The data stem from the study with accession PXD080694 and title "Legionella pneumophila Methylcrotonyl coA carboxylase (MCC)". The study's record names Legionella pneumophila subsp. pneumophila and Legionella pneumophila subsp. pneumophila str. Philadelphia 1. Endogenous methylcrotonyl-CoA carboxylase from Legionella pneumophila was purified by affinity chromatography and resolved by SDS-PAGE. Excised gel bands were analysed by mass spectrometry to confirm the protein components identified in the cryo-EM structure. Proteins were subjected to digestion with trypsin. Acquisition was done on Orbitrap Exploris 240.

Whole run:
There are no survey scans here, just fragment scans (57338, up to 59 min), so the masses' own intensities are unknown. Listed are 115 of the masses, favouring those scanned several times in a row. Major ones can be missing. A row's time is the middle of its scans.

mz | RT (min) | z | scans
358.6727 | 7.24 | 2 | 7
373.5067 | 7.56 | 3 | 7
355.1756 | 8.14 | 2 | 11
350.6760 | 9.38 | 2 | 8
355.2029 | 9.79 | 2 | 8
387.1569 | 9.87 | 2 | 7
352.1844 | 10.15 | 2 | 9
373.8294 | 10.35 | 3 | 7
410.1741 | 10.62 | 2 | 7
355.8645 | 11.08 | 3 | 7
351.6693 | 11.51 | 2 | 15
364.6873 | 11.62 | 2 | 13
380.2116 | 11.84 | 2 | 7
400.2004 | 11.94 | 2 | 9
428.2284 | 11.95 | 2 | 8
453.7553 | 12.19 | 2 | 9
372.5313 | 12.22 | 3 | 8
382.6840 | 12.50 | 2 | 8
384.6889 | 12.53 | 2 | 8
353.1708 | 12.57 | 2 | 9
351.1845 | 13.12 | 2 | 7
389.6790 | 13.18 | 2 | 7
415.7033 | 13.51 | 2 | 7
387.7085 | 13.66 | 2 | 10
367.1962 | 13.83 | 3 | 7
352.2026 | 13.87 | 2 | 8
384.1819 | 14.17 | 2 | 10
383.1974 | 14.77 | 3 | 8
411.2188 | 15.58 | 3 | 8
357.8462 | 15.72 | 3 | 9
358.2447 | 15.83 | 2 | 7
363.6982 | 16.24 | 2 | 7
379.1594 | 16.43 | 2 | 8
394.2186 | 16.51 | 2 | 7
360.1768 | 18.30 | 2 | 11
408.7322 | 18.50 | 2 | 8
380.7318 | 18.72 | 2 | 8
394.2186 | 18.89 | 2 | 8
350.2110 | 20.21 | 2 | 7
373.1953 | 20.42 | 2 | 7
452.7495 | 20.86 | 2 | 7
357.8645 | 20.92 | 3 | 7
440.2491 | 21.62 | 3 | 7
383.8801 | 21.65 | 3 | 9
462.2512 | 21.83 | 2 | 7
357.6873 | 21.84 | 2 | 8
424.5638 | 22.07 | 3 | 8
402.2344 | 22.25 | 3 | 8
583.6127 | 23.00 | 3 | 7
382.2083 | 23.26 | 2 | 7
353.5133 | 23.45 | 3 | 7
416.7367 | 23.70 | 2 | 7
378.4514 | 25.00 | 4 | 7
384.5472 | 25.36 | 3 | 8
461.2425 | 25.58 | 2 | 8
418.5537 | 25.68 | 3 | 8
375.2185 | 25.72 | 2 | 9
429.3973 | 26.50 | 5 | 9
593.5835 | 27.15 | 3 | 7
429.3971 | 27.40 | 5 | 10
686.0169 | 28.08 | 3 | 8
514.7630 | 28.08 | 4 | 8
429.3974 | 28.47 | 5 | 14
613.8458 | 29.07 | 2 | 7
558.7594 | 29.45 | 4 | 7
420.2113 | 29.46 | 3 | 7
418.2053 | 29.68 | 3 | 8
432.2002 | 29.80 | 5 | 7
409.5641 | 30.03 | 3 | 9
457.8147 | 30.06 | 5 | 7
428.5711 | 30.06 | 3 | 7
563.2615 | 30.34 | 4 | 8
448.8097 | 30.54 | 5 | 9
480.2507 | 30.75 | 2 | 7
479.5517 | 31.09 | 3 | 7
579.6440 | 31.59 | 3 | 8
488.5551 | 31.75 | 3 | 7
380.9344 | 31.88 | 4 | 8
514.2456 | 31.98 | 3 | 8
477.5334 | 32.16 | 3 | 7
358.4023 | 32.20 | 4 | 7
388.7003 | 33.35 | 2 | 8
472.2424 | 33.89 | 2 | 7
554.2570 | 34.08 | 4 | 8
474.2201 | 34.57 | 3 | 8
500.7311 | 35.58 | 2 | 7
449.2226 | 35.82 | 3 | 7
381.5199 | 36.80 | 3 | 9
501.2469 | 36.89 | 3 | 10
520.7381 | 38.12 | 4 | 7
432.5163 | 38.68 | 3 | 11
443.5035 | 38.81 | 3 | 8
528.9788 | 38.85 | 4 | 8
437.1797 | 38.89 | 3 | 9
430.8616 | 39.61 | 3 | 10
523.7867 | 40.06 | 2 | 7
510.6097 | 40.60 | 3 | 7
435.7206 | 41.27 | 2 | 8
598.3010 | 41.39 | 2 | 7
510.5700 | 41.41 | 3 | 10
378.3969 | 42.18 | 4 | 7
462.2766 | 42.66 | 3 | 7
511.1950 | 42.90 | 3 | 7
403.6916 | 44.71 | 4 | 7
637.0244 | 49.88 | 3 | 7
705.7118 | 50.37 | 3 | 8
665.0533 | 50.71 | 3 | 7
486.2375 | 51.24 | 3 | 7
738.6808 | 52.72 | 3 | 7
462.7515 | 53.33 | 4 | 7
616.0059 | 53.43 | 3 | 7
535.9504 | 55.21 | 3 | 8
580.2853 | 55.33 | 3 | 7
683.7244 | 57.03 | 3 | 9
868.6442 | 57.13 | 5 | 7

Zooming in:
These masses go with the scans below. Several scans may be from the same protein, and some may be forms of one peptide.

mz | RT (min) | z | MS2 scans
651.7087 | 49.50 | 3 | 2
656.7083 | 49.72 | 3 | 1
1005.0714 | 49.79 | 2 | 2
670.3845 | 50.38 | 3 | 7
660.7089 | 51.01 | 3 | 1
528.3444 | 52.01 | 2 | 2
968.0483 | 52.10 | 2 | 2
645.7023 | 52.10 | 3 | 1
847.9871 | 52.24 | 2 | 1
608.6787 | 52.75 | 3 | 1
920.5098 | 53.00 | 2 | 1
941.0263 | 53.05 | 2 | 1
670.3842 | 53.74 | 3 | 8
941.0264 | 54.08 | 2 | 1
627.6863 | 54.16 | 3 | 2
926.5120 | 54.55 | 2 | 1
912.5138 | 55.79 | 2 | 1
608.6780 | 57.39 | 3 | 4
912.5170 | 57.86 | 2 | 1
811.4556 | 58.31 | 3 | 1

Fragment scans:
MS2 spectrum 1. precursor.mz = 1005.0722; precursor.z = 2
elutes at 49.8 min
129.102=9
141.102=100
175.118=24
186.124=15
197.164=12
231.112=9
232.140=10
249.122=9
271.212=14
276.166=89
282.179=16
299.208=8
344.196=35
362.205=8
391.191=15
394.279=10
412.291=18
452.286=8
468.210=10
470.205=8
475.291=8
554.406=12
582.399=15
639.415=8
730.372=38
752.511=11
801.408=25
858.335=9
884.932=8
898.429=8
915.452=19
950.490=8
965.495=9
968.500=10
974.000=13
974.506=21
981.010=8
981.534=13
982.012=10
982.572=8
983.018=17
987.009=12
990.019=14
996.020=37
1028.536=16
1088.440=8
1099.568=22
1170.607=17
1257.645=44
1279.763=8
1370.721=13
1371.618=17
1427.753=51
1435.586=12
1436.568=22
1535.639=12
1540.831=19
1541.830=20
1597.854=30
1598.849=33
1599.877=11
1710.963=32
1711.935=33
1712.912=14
Interpreted peaks: 175.118 = y1 +R; 276.166 = y2 +T; 391.191 = y3 +D; 730.372 = y6 +PIE; 801.408 = y7 +A; 915.452 = y8 +N; 1028.536 = y9 +L; 1099.568 = y10 +A; 1170.607 = y11 +A; 1257.645 = y12 +S; 1370.721 = y13 +L; 1427.753 = y14 +G; 1540.831 = y15 +L; 1597.854 = y16 +G; 1710.963 = y17 +L; 186.124 = b1 +(+57.02)-K; 299.208 = b2 +I; 412.291 = b3 +L; 582.399 = b5 +GL; 639.415 = b6 +G; 752.511 = b7 +L; 1279.763 = b13; 898.429 = y8-NH3; 282.179 = b2-NH3; 394.279 = b3-H2O; 452.286 = b4-NH3; 271.212 = a2; 554.406 = a5; 1541.830 = y15 isotope; 1598.849 = y16 isotope
Proposed peptide: (+57.02)-KILGLGLSAALNAPIEDTR
Match confidence: fair
Other possibilities: K(+57.02)ILGLGLSAALNAPIEDTR (speculative)
Localization is not certain.
Source protein: Propionyl CoA carboxylase beta subunit (lpg1827, Q5ZUH1)

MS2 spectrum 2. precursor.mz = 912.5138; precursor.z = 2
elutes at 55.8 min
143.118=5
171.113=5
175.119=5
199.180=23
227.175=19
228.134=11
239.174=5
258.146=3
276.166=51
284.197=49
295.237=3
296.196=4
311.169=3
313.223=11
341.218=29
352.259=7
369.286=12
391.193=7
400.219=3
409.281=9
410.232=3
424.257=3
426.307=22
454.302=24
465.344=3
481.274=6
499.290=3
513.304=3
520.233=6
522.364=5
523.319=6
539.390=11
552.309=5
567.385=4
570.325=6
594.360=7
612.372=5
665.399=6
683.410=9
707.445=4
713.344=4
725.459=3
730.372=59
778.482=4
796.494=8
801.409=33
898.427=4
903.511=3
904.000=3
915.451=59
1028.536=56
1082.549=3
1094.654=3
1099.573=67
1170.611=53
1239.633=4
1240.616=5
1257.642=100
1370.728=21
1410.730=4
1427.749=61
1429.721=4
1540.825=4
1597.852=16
Interpreted peaks: 175.119 = y1 +R; 276.166 = y2 +T; 391.193 = y3 +D; 520.233 = y4 +E; 730.372 = y6 +PI; 801.409 = y7 +A; 915.451 = y8 +N; 1028.536 = y9 +L; 1099.573 = y10 +A; 1170.611 = y11 +A; 1257.642 = y12 +S; 1370.728 = y13 +L; 1427.749 = y14 +G; 1540.825 = y15 +L; 1597.852 = y16 +G; 227.175 = b2 +IL; 284.197 = b3 +G; 454.302 = b5 +LG; 567.385 = b6 +L; 725.459 = b8 +SA; 796.494 = b9 +A; 1094.654 = b12 +LNA; 713.344 = y6-NH3; 898.427 = y8-NH3; 1082.549 = y10-NH3; 1239.633 = y12-H2O; 1240.616 = y12-NH3; 1410.730 = y14-NH3; 707.445 = b8-H2O; 778.482 = b9-H2O; 199.180 = a2; 426.307 = a5; 539.390 = a6; 903.511 = precursor-H2O 2+; 904.000 = precursor-NH3 2+; 143.118 = int. LG-CO; 171.113 = int. LG; 228.134 = int. LN; 258.146 = int. GLS; 341.218 = int. LGLG
Proposed peptide: ILGLGLSAALNAPIEDTR
Match confidence: firm
Source protein: Propionyl CoA carboxylase beta subunit (lpg1827, Q5ZUH1)

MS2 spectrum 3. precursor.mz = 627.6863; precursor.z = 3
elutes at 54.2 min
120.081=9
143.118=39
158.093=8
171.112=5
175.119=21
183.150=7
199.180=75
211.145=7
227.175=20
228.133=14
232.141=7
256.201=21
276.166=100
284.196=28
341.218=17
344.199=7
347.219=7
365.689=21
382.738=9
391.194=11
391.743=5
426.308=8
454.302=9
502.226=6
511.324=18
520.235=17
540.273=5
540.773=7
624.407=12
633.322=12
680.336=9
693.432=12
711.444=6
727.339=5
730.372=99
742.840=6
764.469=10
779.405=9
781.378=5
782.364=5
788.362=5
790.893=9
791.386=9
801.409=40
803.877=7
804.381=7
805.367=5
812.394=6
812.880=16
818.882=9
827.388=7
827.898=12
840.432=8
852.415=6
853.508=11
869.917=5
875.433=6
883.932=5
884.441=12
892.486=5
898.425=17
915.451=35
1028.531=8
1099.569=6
Compared with scan 2, the neutral mass is about 57.02 Da heavier. Shared peaks include that scan's y2, y3, y4, y6, y7, y8, y9 and y10. Moved by the same mass: that scan's b2 to 284.196, b3 to 341.218, b5 to 511.324, b6 to 624.407, b9 to 853.508.
Interpreted peaks: 175.119 = y1 +R; 276.166 = y2 +T; 391.194 = y3 +D; 520.235 = y4 +E; 633.322 = y5 +I; 730.372 = y6 +P; 365.689 = y6 2+; 801.409 = y7 +A; 915.451 = y8 +N; 1028.531 = y9 +L; 1099.569 = y10 +A; 171.112 = b1 +(+57.02)-I; 284.196 = b2 +L; 341.218 = b3 +G; 454.302 = b4 +L; 511.324 = b5 +G; 624.407 = b6 +L; 711.444 = b7 +S; 853.508 = b9 +AA; 158.093 = y1-NH3; 502.226 = y4-H2O; 898.425 = y8-NH3; 693.432 = b7-H2O; 764.469 = b8-H2O; 143.118 = a1; 256.201 = a2; 426.308 = a4; 183.150 = int. PI-CO; 211.145 = int. PI; 228.133 = int. LN
Proposed peptide: (+57.02)-ILGLGLSAALNAPIEDTR
Match confidence: good
Source protein: Propionyl CoA carboxylase beta subunit (lpg1827, Q5ZUH1)

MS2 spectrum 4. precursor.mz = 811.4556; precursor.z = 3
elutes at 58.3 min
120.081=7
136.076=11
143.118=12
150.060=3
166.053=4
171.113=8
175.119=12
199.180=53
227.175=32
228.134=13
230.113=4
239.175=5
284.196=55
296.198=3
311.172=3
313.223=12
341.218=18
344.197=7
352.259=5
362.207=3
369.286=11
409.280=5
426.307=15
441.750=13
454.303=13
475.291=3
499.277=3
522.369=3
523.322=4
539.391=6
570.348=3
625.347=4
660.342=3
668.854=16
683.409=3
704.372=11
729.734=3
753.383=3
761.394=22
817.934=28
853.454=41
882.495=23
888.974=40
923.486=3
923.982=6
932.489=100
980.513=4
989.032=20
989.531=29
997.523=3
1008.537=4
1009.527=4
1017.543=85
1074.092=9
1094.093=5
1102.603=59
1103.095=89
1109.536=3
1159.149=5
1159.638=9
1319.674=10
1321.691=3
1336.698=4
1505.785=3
Interpreted peaks: 175.119 = y1 +R; 625.347 = y5; 882.495 = y7 +TR; 441.750 = y7 2+; 997.523 = y8 +D; 1336.698 = y11 +PIE; 668.854 = y11 2+; 704.372 = y12 2+ +A; 761.394 = y13 2+ +N; 817.934 = y14 2+ +L; 853.454 = y15 2+ +A; 888.974 = y16 2+ +A; 932.489 = y17 2+ +S; 989.032 = y18 2+ +L; 1017.543 = y19 2+ +G; 1074.092 = y20 2+ +L; 1102.603 = y21 2+ +G; 227.175 = b2 +IL; 284.196 = b3 +G; 454.303 = b5 +LG; 1109.536 = y9-NH3; 1319.674 = y11-NH3; 660.342 = y11-NH3 2+; 923.486 = y17-H2O 2+; 923.982 = y17-NH3 2+; 1008.537 = y19-H2O 2+; 199.180 = a2; 426.307 = a5; 143.118 = int. LG-CO; 171.113 = int. LG; 228.134 = int. LN; 230.113 = int. SAA; 341.218 = int. LGLG; 120.081 = immonium F; 989.531 = y18 2+ isotope
Proposed peptide: ILGLGLSAALNAPIEDTRFGVFR as its M+2 isotope
Match confidence: firm
Source protein: Propionyl CoA carboxylase beta subunit (lpg1827, Q5ZUH1)

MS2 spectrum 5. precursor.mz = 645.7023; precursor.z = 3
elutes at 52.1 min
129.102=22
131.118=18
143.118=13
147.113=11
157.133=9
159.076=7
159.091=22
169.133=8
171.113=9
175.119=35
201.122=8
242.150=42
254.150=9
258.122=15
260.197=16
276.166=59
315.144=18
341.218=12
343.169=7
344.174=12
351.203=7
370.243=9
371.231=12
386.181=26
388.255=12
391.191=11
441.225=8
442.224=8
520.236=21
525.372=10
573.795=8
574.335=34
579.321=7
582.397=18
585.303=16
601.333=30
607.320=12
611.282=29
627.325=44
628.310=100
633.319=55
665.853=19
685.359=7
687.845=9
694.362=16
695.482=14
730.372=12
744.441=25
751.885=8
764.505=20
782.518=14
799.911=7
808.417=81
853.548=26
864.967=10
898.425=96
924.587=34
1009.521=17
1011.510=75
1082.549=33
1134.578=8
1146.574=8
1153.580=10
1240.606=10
Against scan 3, this peptide measures about 54.05 Da heavier. The peaks in common include that scan's y1, y2, y3, y4, y5 and y6.
Interpreted peaks: 175.119 = y1 +R; 276.166 = y2 +T; 391.191 = y3 +D; 520.236 = y4 +E; 633.319 = y5 +I; 730.372 = y6 +P; 898.425 = y8 +N(-17.03)A; 1011.510 = y9 +L; 1082.549 = y10 +A; 1153.580 = y11 +A; 1240.606 = y12 +S; 525.372 = b5; 582.397 = b6 +G; 695.482 = b7 +L; 782.518 = b8 +S; 853.548 = b9 +A; 924.587 = b10 +A; 169.133 = b3-H2O 2+; 764.505 = b8-H2O; 143.118 = int. LG-CO; 159.076 = int. SA; 171.113 = int. LG; 201.122 = int. LS; 341.218 = int. LGLG; 371.231 = int. LGLS
Proposed peptide: KILGLGLSAALN(-17.03)APIEDTR
Match confidence: fair
Source protein: Propionyl CoA carboxylase beta subunit (lpg1827, Q5ZUH1), if the peptide is right

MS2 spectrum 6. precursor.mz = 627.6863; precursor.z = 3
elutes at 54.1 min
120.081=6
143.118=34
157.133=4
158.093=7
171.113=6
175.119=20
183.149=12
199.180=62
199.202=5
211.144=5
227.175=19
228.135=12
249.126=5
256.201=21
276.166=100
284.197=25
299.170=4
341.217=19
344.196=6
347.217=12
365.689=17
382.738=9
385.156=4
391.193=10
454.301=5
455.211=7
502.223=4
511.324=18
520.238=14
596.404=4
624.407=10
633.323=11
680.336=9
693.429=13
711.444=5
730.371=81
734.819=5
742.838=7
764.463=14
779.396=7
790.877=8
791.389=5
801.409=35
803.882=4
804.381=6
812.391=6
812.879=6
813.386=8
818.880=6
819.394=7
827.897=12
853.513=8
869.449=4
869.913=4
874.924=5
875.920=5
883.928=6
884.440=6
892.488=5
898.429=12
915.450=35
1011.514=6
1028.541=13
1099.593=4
The same precursor as scan 3 and at about the same time. Recurring here: that scan's y3, y4, y5, y6, y6 2+, y7, y8 and y9.
Interpreted peaks: 175.119 = y1 +R; 276.166 = y2 +T; 391.193 = y3 +D; 520.238 = y4 +E; 633.323 = y5 +I; 730.371 = y6 +P; 365.689 = y6 2+; 801.409 = y7 +A; 915.450 = y8 +N; 1028.541 = y9 +L; 171.113 = b1 +(+57.02)-I; 284.197 = b2 +L; 341.217 = b3 +G; 454.301 = b4 +L; 511.324 = b5 +G; 624.407 = b6 +L; 711.444 = b7 +S; 853.513 = b9 +AA; 158.093 = y1-NH3; 502.223 = y4-H2O; 898.429 = y8-NH3; 1011.514 = y9-NH3; 693.429 = b7-H2O; 764.463 = b8-H2O; 143.118 = a1; 256.201 = a2; 183.149 = int. PI-CO; 211.144 = int. PI; 228.135 = int. LN; 299.170 = int. ALN; 455.211 = int. PIED
Proposed peptide: (+57.02)-ILGLGLSAALNAPIEDTR
Match confidence: good
Source protein: Propionyl CoA carboxylase beta subunit (lpg1827, Q5ZUH1)

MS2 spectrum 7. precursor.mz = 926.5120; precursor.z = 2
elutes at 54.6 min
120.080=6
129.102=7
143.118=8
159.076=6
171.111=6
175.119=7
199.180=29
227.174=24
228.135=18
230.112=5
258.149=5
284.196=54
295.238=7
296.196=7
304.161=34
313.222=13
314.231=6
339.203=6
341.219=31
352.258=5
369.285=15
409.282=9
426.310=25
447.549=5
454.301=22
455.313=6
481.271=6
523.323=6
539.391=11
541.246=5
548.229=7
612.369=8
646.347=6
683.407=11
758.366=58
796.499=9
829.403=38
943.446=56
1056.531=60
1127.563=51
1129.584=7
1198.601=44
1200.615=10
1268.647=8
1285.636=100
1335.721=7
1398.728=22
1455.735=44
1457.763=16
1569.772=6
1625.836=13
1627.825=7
Against scan 2, the neutral mass is about 28.00 Da heavier. The peaks in common include that scan's b2, b3, b5 and y1. Moved by the same mass: scan 2's y2 to 304.161, y4 to 548.229, y6 to 758.366, y7 to 829.403, y8 to 943.446.
Interpreted peaks: 175.119 = y1 +R; 304.161 = y2 +T(+27.99); 548.229 = y4 +ED; 758.366 = y6 +PI; 829.403 = y7 +A; 943.446 = y8 +N; 1056.531 = y9 +L; 1127.563 = y10 +A; 1198.601 = y11 +A; 1285.636 = y12 +S; 1398.728 = y13 +L; 1455.735 = y14 +G; 1625.836 = y16 +GL; 227.174 = b2 +IL; 284.196 = b3 +G; 454.301 = b5 +LG; 199.180 = a2; 143.118 = int. LG-CO; 159.076 = int. SA; 171.111 = int. LG; 228.135 = int. LN; 230.112 = int. SAA; 341.219 = int. LGLG
Proposed peptide: ILGLGLSAALNAPIEDT(+27.99)R
Match confidence: good
Source protein: Propionyl CoA carboxylase beta subunit (lpg1827, Q5ZUH1)

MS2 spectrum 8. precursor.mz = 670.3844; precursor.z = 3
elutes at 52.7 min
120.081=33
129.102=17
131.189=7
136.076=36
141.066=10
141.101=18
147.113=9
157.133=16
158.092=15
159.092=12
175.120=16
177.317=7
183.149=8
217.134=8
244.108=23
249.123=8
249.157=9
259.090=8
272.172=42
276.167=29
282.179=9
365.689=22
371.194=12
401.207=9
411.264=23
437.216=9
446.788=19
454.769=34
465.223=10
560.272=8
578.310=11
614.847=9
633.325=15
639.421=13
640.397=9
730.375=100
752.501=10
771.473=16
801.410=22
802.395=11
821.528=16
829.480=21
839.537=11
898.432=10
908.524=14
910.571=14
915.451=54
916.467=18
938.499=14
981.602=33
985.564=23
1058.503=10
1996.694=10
Interpreted peaks: 175.120 = y1 +R; 276.167 = y2 +T; 633.325 = y5 +IED; 730.375 = y6 +P; 365.689 = y6 2+; 801.410 = y7 +A; 401.207 = y7 2+; 915.451 = y8 +N; 639.421 = b6; 752.501 = b7 +L; 839.537 = b8 +S; 910.571 = b9 +A; 981.602 = b10 +A; 640.397 = b13 2+ +LNA; 158.092 = y1-NH3; 898.432 = y8-NH3; 282.179 = b2-NH3; 141.101 = b2-H2O 2+; 821.528 = b8-H2O; 411.264 = b8-H2O 2+; 446.788 = b9-H2O 2+
Proposed peptide: K(+57.02)ILGLGLSAALNAPIEDTR
Match confidence: tentative
Other possibilities: (+57.02)-KILGLGLSAALNAPIEDTR (speculative)
Localization is not certain.
Source protein: Propionyl CoA carboxylase beta subunit (lpg1827, Q5ZUH1), if the peptide is right

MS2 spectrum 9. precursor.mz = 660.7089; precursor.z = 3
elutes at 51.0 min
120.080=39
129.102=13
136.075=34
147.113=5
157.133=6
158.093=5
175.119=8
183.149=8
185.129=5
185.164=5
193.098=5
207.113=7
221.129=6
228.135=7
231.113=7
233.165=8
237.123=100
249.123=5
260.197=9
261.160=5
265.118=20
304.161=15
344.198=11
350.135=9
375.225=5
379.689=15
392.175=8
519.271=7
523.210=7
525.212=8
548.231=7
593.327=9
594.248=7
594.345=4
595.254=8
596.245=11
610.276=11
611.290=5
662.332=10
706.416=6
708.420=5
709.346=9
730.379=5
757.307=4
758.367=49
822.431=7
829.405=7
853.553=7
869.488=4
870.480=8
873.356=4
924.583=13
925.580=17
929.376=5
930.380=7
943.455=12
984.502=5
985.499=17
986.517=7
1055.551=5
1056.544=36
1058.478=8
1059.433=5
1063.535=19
Interpreted peaks: 175.119 = y1 +R; 304.161 = y2 +T(+27.99); 548.231 = y4 +ED; 758.367 = y6 +PI; 379.689 = y6 2+; 829.405 = y7 +A; 943.455 = y8 +N; 1056.544 = y9 +L; 853.553 = b9; 924.583 = b10 +A; 158.093 = y1-NH3; 228.135 = int. GLG
Proposed peptide: KILGLGLSAALNAPIEDT(+27.99)R
Match confidence: tentative
Source protein: Propionyl CoA carboxylase beta subunit (lpg1827, Q5ZUH1), if the peptide is right

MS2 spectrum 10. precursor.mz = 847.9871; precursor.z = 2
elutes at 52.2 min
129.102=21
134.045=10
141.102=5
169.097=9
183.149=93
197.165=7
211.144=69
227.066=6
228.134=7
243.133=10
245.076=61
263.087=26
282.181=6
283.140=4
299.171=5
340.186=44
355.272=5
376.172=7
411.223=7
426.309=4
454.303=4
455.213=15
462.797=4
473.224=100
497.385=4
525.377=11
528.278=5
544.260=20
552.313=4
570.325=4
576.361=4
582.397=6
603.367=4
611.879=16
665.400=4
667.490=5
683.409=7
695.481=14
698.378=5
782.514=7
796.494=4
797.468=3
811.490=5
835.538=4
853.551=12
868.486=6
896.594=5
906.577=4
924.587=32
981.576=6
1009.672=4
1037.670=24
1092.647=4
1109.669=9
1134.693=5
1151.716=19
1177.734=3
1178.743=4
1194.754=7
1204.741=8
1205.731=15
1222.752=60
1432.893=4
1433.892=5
Interpreted peaks: 134.045 = y1 +D; 263.087 = y2 +E; 376.172 = y3 +I; 473.224 = y4 +P; 544.260 = y5 +A; 355.272 = b3 +KIL; 525.377 = b5 +GL; 582.397 = b6 +G; 695.481 = b7 +L; 782.514 = b8 +S; 853.551 = b9 +A; 924.587 = b10 +A; 462.797 = b10 2+; 1037.670 = b11 +L; 1151.716 = b12 +N; 576.361 = b12 2+; 1222.752 = b13 +A; 611.879 = b13 2+; 1432.893 = b15 +PI; 245.076 = y2-H2O; 455.213 = y4-H2O; 835.538 = b9-H2O; 906.577 = b10-H2O; 1134.693 = b12-NH3; 1204.741 = b13-H2O; 1205.731 = b13-NH3; 603.367 = b13-NH3 2+; 667.490 = a7; 896.594 = a10; 1009.672 = a11; 1194.754 = a13; 141.102 = int. AP-CO; 169.097 = int. AP; 183.149 = int. PI-CO; 211.144 = int. PI; 228.134 = int. LN; 243.133 = int. IE; 282.181 = int. API; 283.140 = int. NAP; 299.171 = int. ALN; 340.186 = int. PIE; 411.223 = int. APIE; 1433.892 = b15 isotope
Proposed peptide: KILGLGLSAALNAPIED
Match confidence: firm
Source protein: Propionyl CoA carboxylase beta subunit (lpg1827, Q5ZUH1)

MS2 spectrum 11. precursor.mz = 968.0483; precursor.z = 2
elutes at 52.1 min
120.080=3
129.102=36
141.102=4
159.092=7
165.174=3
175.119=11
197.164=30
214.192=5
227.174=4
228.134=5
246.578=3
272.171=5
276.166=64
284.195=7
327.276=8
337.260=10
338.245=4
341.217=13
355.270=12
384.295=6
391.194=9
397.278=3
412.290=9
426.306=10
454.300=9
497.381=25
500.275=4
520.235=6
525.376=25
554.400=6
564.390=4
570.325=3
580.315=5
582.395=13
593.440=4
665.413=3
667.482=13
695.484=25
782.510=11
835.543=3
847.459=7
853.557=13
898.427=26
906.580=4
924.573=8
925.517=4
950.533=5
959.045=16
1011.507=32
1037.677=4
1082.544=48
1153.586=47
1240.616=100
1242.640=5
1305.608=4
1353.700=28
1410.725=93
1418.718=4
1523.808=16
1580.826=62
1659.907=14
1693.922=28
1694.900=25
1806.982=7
Relative to scan 3, this peptide measures about 54.04 Da heavier. The peaks in common include that scan's y1, y2, y3 and y4.
Interpreted peaks: 175.119 = y1 +R; 276.166 = y2 +T; 391.194 = y3 +D; 520.235 = y4 +E; 898.427 = y8; 1011.507 = y9 +L; 1082.544 = y10 +A; 1153.586 = y11 +A; 1240.616 = y12 +S; 1353.700 = y13 +L; 1410.725 = y14 +G; 1523.808 = y15 +L; 1580.826 = y16 +G; 1693.922 = y17 +L; 847.459 = y17 2+; 1806.982 = y18 +I; 355.270 = b3 +KIL; 412.290 = b4 +G; 525.376 = b5 +L; 582.395 = b6 +G; 695.484 = b7 +L; 782.510 = b8 +S; 853.557 = b9 +A; 924.573 = b10 +A; 1037.677 = b11 +L; 1659.907 = b17; 337.260 = b3-H2O; 338.245 = b3-NH3; 564.390 = b6-H2O; 835.543 = b9-H2O; 906.580 = b10-H2O; 214.192 = a2; 327.276 = a3; 384.295 = a4; 497.381 = a5; 554.400 = a6; 667.482 = a7; 959.045 = precursor-H2O 2+; 227.174 = int. IL; 228.134 = int. GLG; 284.195 = int. ILG; 341.217 = int. LGLG; 397.278 = int. ILGL
Proposed peptide: KILGLGLSAALN(-17.03)APIEDTR
Match confidence: fair
Source protein: Propionyl CoA carboxylase beta subunit (lpg1827, Q5ZUH1), if the peptide is right

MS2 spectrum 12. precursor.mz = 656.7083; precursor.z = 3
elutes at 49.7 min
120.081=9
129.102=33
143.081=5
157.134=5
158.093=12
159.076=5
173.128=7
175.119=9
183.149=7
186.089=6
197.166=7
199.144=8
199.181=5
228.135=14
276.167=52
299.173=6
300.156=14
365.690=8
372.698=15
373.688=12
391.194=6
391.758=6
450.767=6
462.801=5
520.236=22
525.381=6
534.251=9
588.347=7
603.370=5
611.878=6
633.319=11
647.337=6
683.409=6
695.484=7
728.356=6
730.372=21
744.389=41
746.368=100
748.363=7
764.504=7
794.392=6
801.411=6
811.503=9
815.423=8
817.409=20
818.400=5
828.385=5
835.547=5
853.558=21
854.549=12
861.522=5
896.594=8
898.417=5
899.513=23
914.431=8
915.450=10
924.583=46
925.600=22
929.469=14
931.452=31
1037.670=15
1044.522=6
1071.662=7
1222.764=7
Compared with scan 3, this peptide measures about 87.07 Da heavier. The peaks in common include that scan's y1, y2, y3, y4 and y5.
Interpreted peaks: 175.119 = y1 +R; 276.167 = y2 +T; 391.194 = y3 +D; 520.236 = y4 +E; 633.319 = y5 +I; 746.368 = y6 +P(+15.99); 373.688 = y6 2+; 817.409 = y7 +A; 931.452 = y8 +N; 1044.522 = y9 +L; 525.381 = b5; 695.484 = b7 +GL; 391.758 = b8 2+ +S; 853.558 = b9 +A; 924.583 = b10 +A; 462.801 = b10 2+; 1037.670 = b11 +L; 1222.764 = b13 +NA; 611.878 = b13 2+; 158.093 = y1-NH3; 728.356 = y6-H2O; 914.431 = y8-NH3; 764.504 = b8-H2O; 835.547 = b9-H2O; 603.370 = b13-NH3 2+; 896.594 = a10; 143.081 = int. AA; 159.076 = int. SA; 186.089 = int. NA; 228.135 = int. LN; 299.173 = int. ALN
Proposed peptide: KILGLGLSAALNAP(+15.99)IEDTR
Match confidence: good
Source protein: Propionyl CoA carboxylase beta subunit (lpg1827, Q5ZUH1)

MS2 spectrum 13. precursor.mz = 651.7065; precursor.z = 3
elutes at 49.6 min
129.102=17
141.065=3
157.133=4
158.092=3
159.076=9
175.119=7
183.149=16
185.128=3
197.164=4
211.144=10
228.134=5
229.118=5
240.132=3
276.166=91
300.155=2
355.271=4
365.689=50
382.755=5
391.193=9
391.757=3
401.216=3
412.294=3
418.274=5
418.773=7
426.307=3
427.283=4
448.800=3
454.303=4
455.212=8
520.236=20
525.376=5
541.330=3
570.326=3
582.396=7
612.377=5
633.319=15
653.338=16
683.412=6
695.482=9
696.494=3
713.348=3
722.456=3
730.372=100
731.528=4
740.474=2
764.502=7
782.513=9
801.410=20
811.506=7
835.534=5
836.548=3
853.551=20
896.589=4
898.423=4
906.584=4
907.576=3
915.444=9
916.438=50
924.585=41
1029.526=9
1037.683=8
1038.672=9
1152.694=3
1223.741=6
Relative to scan 12, this peptide measures about 15.01 Da lighter. The peaks in common include scan 12's b9, b10, b11, y1, y2, y3, y4 and y5. Shifted by that mass: that scan's y8 to 916.438, y9 to 1029.526.
Interpreted peaks: 175.119 = y1 +R; 276.166 = y2 +T; 391.193 = y3 +D; 520.236 = y4 +E; 633.319 = y5 +I; 730.372 = y6 +P; 365.689 = y6 2+; 801.410 = y7 +A; 916.438 = y8 +N(+0.98); 1029.526 = y9 +L; 355.271 = b3 +KIL; 412.294 = b4 +G; 525.376 = b5 +L; 582.396 = b6 +G; 695.482 = b7 +L; 782.513 = b8 +S; 391.757 = b8 2+; 853.551 = b9 +A; 427.283 = b9 2+; 924.585 = b10 +A; 1037.683 = b11 +L; 1152.694 = b12 +N(+0.98); 1223.741 = b13 +A; 612.377 = b13 2+; 158.092 = y1-NH3; 713.348 = y6-NH3; 898.423 = y8-H2O; 764.502 = b8-H2O; 382.755 = b8-H2O 2+; 835.534 = b9-H2O; 418.274 = b9-H2O 2+; 906.584 = b10-H2O; 896.589 = a10; 141.065 = int. SA-H2O; 157.133 = int. AL-CO; 159.076 = int. SA; 183.149 = int. PI-CO; 185.128 = int. AL; 211.144 = int. PI; 228.134 = int. GLG; 229.118 = int. LN(+0.98); 300.155 = int. ALN(+0.98); 455.212 = int. PIED
Proposed peptide: KILGLGLSAALN(+0.98)APIEDTR
Match confidence: firm
Source protein: Propionyl CoA carboxylase beta subunit (lpg1827, Q5ZUH1)

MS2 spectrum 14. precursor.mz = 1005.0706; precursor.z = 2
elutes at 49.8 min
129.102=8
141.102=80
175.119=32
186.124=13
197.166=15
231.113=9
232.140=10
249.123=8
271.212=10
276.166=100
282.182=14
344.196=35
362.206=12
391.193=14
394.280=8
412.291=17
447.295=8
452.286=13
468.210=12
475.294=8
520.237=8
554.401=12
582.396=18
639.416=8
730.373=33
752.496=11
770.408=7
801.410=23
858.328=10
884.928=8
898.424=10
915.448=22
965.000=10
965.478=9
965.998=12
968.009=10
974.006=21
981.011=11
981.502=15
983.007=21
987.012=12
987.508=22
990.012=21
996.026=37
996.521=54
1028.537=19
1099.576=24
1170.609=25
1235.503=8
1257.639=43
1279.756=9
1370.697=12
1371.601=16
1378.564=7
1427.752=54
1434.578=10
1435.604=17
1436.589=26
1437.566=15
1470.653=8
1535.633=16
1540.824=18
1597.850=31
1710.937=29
Interpreted peaks: 175.119 = y1 +R; 276.166 = y2 +T; 391.193 = y3 +D; 520.237 = y4 +E; 730.373 = y6 +PI; 801.410 = y7 +A; 915.448 = y8 +N; 1028.537 = y9 +L; 1099.576 = y10 +A; 1170.609 = y11 +A; 1257.639 = y12 +S; 1427.752 = y14 +GL; 1540.824 = y15 +L; 1597.850 = y16 +G; 1710.937 = y17 +L; 186.124 = b1 +(+57.02)-K; 412.291 = b3 +IL; 582.396 = b5 +GL; 639.416 = b6 +G; 752.496 = b7 +L; 898.424 = y8-NH3; 282.182 = b2-NH3; 394.280 = b3-H2O; 452.286 = b4-NH3; 271.212 = a2; 554.401 = a5
Proposed peptide: (+57.02)-KILGLGLSAALNAPIEDTR
Match confidence: tentative
Other possibilities: K(+57.02)ILGLGLSAALNAPIEDTR (tentative)
Localization is not certain.
Source protein: Propionyl CoA carboxylase beta subunit (lpg1827, Q5ZUH1)

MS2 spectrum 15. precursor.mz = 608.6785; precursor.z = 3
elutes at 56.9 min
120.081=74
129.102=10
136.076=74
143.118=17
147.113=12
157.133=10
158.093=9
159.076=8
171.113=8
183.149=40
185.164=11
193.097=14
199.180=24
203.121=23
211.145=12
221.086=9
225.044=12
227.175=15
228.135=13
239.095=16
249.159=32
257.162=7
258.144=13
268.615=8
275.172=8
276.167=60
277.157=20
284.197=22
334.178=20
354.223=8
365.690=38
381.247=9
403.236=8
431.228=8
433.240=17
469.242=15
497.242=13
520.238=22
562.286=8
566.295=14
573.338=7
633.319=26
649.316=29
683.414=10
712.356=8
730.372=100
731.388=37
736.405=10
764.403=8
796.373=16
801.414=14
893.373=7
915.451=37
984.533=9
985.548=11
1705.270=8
The same neutral mass as scan 2, in a different charge state. Shared peaks include that scan's b2, b3, y2, y4, y6, y7 and y8.
Interpreted peaks: 276.167 = y2 +TR; 520.238 = y4 +ED; 633.319 = y5 +I; 730.372 = y6 +P; 365.690 = y6 2+; 801.414 = y7 +A; 915.451 = y8 +N; 227.175 = b2 +IL; 284.197 = b3 +G; 158.093 = y1-NH3; 712.356 = y6-H2O; 199.180 = a2; 228.135 = int. GLG; 258.144 = int. GLS
Proposed peptide: ILGLGLSAALNAPIEDTR
Match confidence: good
Source protein: Propionyl CoA carboxylase beta subunit (lpg1827, Q5ZUH1)

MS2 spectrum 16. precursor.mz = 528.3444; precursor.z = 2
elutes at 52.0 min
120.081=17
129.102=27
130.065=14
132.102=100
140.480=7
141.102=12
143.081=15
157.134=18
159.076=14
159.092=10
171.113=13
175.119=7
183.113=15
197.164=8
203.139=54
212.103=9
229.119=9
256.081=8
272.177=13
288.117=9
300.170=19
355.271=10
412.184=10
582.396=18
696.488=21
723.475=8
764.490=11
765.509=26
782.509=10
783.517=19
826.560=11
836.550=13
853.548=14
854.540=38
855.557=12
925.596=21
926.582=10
Against scan 10, the neutral mass is about 639.29 Da lighter. The peaks in common include that scan's b3, b6, b8 and b9.
Interpreted peaks: 132.102 = y1 +L; 203.139 = y2 +A; 355.271 = b3 +KIL; 582.396 = b6 +GLG; 782.509 = b8 +LS; 853.548 = b9 +A
Proposed peptide: KILGLGLSAAL
Match confidence: firm
Source protein: Propionyl CoA carboxylase beta subunit (lpg1827, Q5ZUH1)

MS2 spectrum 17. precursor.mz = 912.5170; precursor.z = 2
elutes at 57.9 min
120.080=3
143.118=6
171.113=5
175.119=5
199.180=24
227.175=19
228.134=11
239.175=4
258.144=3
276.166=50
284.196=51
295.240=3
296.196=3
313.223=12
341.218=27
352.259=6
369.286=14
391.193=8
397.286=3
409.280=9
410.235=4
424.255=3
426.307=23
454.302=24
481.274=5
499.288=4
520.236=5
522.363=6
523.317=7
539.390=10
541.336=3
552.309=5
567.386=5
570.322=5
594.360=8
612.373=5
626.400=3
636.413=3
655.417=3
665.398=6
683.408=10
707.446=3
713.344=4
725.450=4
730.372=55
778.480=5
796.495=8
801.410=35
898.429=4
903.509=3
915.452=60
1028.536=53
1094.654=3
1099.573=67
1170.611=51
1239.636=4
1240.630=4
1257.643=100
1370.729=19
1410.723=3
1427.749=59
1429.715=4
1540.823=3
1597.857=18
Same neutral mass as scan 15, at another charge. Shared peaks include that scan's b2, b3, y2, y4, y6, y7 and y8.
Interpreted peaks: 175.119 = y1 +R; 276.166 = y2 +T; 391.193 = y3 +D; 520.236 = y4 +E; 730.372 = y6 +PI; 801.410 = y7 +A; 915.452 = y8 +N; 1028.536 = y9 +L; 1099.573 = y10 +A; 1170.611 = y11 +A; 1257.643 = y12 +S; 1370.729 = y13 +L; 1427.749 = y14 +G; 1540.823 = y15 +L; 1597.857 = y16 +G; 227.175 = b2 +IL; 284.196 = b3 +G; 454.302 = b5 +LG; 567.386 = b6 +L; 725.450 = b8 +SA; 796.495 = b9 +A; 1094.654 = b12 +LNA; 713.344 = y6-NH3; 898.429 = y8-NH3; 1239.636 = y12-H2O; 1410.723 = y14-NH3; 636.413 = b7-H2O; 707.446 = b8-H2O; 778.480 = b9-H2O; 199.180 = a2; 426.307 = a5; 539.390 = a6; 903.509 = precursor-H2O 2+; 143.118 = int. LG-CO; 171.113 = int. LG; 228.134 = int. LN; 258.144 = int. GLS; 341.218 = int. LGLG; 1240.630 = y12-H2O isotope
Proposed peptide: ILGLGLSAALNAPIEDTR
Match confidence: firm
Source protein: Propionyl CoA carboxylase beta subunit (lpg1827, Q5ZUH1)

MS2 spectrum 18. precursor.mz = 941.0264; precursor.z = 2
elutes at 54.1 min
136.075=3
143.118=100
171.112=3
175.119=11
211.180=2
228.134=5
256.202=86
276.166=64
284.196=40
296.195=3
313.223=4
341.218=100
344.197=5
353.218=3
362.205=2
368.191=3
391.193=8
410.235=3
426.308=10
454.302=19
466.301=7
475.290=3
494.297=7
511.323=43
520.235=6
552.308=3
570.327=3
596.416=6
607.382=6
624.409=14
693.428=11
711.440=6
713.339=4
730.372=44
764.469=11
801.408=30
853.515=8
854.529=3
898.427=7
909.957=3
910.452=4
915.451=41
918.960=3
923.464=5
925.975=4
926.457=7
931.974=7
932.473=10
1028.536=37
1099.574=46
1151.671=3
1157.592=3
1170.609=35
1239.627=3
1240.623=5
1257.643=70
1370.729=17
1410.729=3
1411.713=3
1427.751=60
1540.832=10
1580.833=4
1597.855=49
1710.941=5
The same neutral mass as scan 3, in a different charge state and at about the same time. The peaks in common include that scan's y2, y3, y4, y6, y7, y8, y9 and y10.
Interpreted peaks: 175.119 = y1 +R; 276.166 = y2 +T; 391.193 = y3 +D; 520.235 = y4 +E; 730.372 = y6 +PI; 801.408 = y7 +A; 915.451 = y8 +N; 1028.536 = y9 +L; 1099.574 = y10 +A; 1170.609 = y11 +A; 1257.643 = y12 +S; 1370.729 = y13 +L; 1427.751 = y14 +G; 1540.832 = y15 +L; 1597.855 = y16 +G; 1710.941 = y17 +L; 171.112 = b1 +(+57.02)-I; 284.196 = b2 +L; 341.218 = b3 +G; 454.302 = b4 +L; 511.323 = b5 +G; 624.409 = b6 +L; 711.440 = b7 +S; 853.515 = b9 +AA; 1151.671 = b12 +LNA; 713.339 = y6-NH3; 898.427 = y8-NH3; 1239.627 = y12-H2O; 1240.623 = y12-NH3; 1410.729 = y14-NH3; 1580.833 = y16-NH3; 693.428 = b7-H2O; 764.469 = b8-H2O; 143.118 = a1; 256.202 = a2; 313.223 = a3; 426.308 = a4; 596.416 = a6; 228.134 = int. LN
Proposed peptide: (+57.02)-ILGLGLSAALNAPIEDTR
Match confidence: fair
Source protein: Propionyl CoA carboxylase beta subunit (lpg1827, Q5ZUH1), if the peptide is right

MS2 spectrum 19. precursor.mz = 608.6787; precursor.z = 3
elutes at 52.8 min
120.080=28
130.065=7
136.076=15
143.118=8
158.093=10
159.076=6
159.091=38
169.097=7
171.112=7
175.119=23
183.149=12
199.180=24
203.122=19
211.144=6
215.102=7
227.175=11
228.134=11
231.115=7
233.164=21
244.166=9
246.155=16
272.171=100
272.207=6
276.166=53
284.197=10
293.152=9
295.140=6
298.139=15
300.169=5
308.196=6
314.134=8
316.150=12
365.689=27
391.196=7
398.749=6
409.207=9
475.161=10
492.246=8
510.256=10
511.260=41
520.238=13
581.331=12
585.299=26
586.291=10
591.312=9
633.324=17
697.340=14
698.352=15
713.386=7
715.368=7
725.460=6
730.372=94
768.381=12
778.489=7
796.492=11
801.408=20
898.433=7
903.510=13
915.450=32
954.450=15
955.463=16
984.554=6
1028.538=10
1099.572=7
Same precursor as scan 15, but 4 min earlier. The peaks in common include that scan's b3, y2, y4, y5, y6, y6 2+, y7 and y8.
Interpreted peaks: 175.119 = y1 +R; 276.166 = y2 +T; 391.196 = y3 +D; 520.238 = y4 +E; 633.324 = y5 +I; 730.372 = y6 +P; 365.689 = y6 2+; 801.408 = y7 +A; 915.450 = y8 +N; 1028.538 = y9 +L; 1099.572 = y10 +A; 227.175 = b2 +IL; 284.197 = b3 +G; 725.460 = b8; 796.492 = b9 +A; 158.093 = y1-NH3; 898.433 = y8-NH3; 778.489 = b9-H2O; 199.180 = a2; 228.134 = int. GLG
Proposed peptide: ILGLGLSAALNAPIEDTR
Match confidence: firm
Source protein: Propionyl CoA carboxylase beta subunit (lpg1827, Q5ZUH1)

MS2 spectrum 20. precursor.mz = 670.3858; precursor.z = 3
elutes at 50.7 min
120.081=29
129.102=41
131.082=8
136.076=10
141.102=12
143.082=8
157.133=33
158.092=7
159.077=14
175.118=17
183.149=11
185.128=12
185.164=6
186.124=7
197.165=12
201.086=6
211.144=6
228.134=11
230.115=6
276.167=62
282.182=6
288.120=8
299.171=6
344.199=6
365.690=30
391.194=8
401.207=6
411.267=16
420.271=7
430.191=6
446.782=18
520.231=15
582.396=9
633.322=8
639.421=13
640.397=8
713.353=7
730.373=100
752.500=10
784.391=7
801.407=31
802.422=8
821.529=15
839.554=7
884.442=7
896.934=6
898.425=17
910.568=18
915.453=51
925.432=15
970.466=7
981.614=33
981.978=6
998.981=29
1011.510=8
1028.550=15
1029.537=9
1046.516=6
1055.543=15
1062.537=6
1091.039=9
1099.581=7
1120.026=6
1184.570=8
Interpreted peaks: 175.118 = y1 +R; 276.167 = y2 +T; 391.194 = y3 +D; 520.231 = y4 +E; 633.322 = y5 +I; 730.373 = y6 +P; 365.690 = y6 2+; 801.407 = y7 +A; 401.207 = y7 2+; 915.453 = y8 +N; 1028.550 = y9 +L; 1099.581 = y10 +A; 186.124 = b1 +(+57.02)-K; 582.396 = b5; 639.421 = b6 +G; 752.500 = b7 +L; 420.271 = b8 2+ +S; 910.568 = b9 +A; 981.614 = b10 +A; 640.397 = b13 2+ +LNA; 158.092 = y1-NH3; 713.353 = y6-NH3; 784.391 = y7-NH3; 898.425 = y8-NH3; 1011.510 = y9-NH3; 282.182 = b2-NH3; 141.102 = b2-H2O 2+; 821.529 = b8-H2O; 411.267 = b8-H2O 2+; 446.782 = b9-H2O 2+; 131.082 = int. SA-CO; 143.082 = int. AA; 157.133 = int. AL-CO; 159.077 = int. SA; 183.149 = int. PI-CO; 185.128 = int. AL; 211.144 = int. PI; 228.134 = int. LN; 230.115 = int. SAA; 299.171 = int. ALN
Proposed peptide: (+57.02)-KILGLGLSAALNAPIEDTR
Match confidence: tentative
Other possibilities: K(+57.02)ILGLGLSAALNAPIEDTR (tentative)
Localization is not certain.
Source protein: Propionyl CoA carboxylase beta subunit (lpg1827, Q5ZUH1)

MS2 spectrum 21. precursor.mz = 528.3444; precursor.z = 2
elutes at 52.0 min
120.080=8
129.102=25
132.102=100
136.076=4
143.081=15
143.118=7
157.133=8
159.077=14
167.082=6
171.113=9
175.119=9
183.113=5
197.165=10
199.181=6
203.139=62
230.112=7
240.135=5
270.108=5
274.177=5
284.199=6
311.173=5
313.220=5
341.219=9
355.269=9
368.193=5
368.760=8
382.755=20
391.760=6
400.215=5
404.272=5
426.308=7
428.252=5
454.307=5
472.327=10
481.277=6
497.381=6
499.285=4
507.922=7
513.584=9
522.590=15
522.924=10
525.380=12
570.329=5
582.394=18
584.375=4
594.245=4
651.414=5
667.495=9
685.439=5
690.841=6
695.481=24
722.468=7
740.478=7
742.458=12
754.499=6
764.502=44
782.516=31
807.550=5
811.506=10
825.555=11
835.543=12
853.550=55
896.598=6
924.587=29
Same precursor as scan 16 and at about the same time. Recurring here: that scan's b3, b6, b8, b9, y1 and y2.
Interpreted peaks: 132.102 = y1 +L; 203.139 = y2 +A; 274.177 = y3 +A; 355.269 = b3 +KIL; 525.380 = b5 +GL; 582.394 = b6 +G; 695.481 = b7 +L; 782.516 = b8 +S; 391.760 = b8 2+; 853.550 = b9 +A; 924.587 = b10 +A; 764.502 = b8-H2O; 382.755 = b8-H2O 2+; 835.543 = b9-H2O; 497.381 = a5; 825.555 = a9; 896.598 = a10; 143.081 = int. AA; 143.118 = int. LG-CO; 159.077 = int. SA; 171.113 = int. LG; 230.112 = int. SAA; 284.199 = int. ILG; 341.219 = int. LGLG
Proposed peptide: KILGLGLSAAL
Match confidence: firm
Source protein: Propionyl CoA carboxylase beta subunit (lpg1827, Q5ZUH1)

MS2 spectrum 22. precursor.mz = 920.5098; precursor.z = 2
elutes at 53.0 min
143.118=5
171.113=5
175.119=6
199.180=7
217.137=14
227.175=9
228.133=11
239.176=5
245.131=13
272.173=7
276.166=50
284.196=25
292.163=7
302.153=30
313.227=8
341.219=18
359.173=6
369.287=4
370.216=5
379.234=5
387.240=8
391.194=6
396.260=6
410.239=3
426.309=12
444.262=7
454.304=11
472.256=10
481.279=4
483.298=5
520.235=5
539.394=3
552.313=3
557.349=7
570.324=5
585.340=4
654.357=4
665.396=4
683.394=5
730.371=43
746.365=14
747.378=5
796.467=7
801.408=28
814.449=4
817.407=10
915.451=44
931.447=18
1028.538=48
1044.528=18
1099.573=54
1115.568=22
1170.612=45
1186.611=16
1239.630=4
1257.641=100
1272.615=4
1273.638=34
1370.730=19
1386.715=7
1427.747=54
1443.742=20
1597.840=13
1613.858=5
Interpreted peaks: none
Proposed peptide: unknown

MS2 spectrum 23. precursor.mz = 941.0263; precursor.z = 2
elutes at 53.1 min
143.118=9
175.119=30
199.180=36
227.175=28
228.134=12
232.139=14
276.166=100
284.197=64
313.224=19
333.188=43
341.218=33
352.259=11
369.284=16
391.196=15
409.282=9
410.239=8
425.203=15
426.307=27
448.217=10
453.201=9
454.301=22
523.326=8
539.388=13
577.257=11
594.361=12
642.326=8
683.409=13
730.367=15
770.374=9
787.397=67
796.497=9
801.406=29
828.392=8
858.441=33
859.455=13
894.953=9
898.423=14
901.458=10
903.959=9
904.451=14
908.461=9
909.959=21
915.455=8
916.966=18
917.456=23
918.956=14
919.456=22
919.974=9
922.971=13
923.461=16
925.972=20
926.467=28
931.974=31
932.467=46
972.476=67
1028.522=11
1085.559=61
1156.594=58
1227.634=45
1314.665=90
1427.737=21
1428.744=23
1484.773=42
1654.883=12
Interpreted peaks: 175.119 = y1 +R; 276.166 = y2 +T; 391.196 = y3 +D; 577.257 = y4 +E(+57.02); 787.397 = y6 +PI; 858.441 = y7 +A; 972.476 = y8 +N; 1085.559 = y9 +L; 1156.594 = y10 +A; 1227.634 = y11 +A; 1314.665 = y12 +S; 1427.737 = y13 +L; 1484.773 = y14 +G; 1654.883 = y16 +GL; 227.175 = b2 +IL; 284.197 = b3 +G; 454.301 = b5 +LG; 796.497 = b9; 770.374 = y6-NH3; 199.180 = a2; 426.307 = a5; 228.134 = int. LN; 341.218 = int. LGLG; 1428.744 = y13 isotope
Proposed peptide: ILGLGLSAALNAPIE(+57.02)DTR
Match confidence: speculative
Other possibilities: ILGLGLSAALNAPIED(+57.02)TR (speculative)
Localization is not certain.
Source protein: Propionyl CoA carboxylase beta subunit (lpg1827, Q5ZUH1), if the peptide is right

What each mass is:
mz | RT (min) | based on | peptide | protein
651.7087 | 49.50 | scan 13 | KILGLGLSAALN(+0.98)APIEDTR | Propionyl CoA carboxylase beta subunit (Q5ZUH1)
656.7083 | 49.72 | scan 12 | KILGLGLSAALNAP(+15.99)IEDTR | Propionyl CoA carboxylase beta subunit (Q5ZUH1)
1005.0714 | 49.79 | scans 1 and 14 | (+57.02)-KILGLGLSAALNAPIEDTR (site uncertain) | Propionyl CoA carboxylase beta subunit (Q5ZUH1)
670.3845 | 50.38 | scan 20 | (+57.02)-KILGLGLSAALNAPIEDTR (site uncertain) | Propionyl CoA carboxylase beta subunit (Q5ZUH1)
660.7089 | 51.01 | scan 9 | KILGLGLSAALNAPIEDT(+27.99)R (only a guess) | Propionyl CoA carboxylase beta subunit (Q5ZUH1), if the peptide is right
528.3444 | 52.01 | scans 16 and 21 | KILGLGLSAAL | Propionyl CoA carboxylase beta subunit (Q5ZUH1)
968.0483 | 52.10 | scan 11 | KILGLGLSAALN(-17.03)APIEDTR (uncertain) | Propionyl CoA carboxylase beta subunit (Q5ZUH1), if the peptide is right
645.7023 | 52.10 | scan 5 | KILGLGLSAALN(-17.03)APIEDTR (uncertain) | Propionyl CoA carboxylase beta subunit (Q5ZUH1), if the peptide is right
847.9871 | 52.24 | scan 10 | KILGLGLSAALNAPIED | Propionyl CoA carboxylase beta subunit (Q5ZUH1)
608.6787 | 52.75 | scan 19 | ILGLGLSAALNAPIEDTR | Propionyl CoA carboxylase beta subunit (Q5ZUH1)
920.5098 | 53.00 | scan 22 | unknown | -
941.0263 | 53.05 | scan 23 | ILGLGLSAALNAPIE(+57.02)DTR (only a guess) | Propionyl CoA carboxylase beta subunit (Q5ZUH1), if the peptide is right
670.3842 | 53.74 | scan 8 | K(+57.02)ILGLGLSAALNAPIEDTR (only a guess) | Propionyl CoA carboxylase beta subunit (Q5ZUH1), if the peptide is right
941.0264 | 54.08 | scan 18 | (+57.02)-ILGLGLSAALNAPIEDTR (uncertain) | Propionyl CoA carboxylase beta subunit (Q5ZUH1), if the peptide is right
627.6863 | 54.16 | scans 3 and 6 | (+57.02)-ILGLGLSAALNAPIEDTR | Propionyl CoA carboxylase beta subunit (Q5ZUH1)
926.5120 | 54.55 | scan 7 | ILGLGLSAALNAPIEDT(+27.99)R | Propionyl CoA carboxylase beta subunit (Q5ZUH1)
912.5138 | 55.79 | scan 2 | ILGLGLSAALNAPIEDTR | Propionyl CoA carboxylase beta subunit (Q5ZUH1)
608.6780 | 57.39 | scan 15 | ILGLGLSAALNAPIEDTR | Propionyl CoA carboxylase beta subunit (Q5ZUH1)
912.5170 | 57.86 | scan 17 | ILGLGLSAALNAPIEDTR | Propionyl CoA carboxylase beta subunit (Q5ZUH1)
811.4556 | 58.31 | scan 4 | ILGLGLSAALNAPIEDTRFGVFR as its M+2 isotope | Propionyl CoA carboxylase beta subunit (Q5ZUH1)

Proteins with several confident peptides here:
- Scans 1, 2, 3, 4, 6, 7, 10, 12, 13, 14, 15, 16, 17, 19, 20 and 21: 5 peptides of Propionyl CoA carboxylase beta subunit (lpg1827, Q5ZUH1). These scans cover residues 511-534 of its 535 residues. Scans 5, 8, 9, 11, 18 and 23 may belong here too.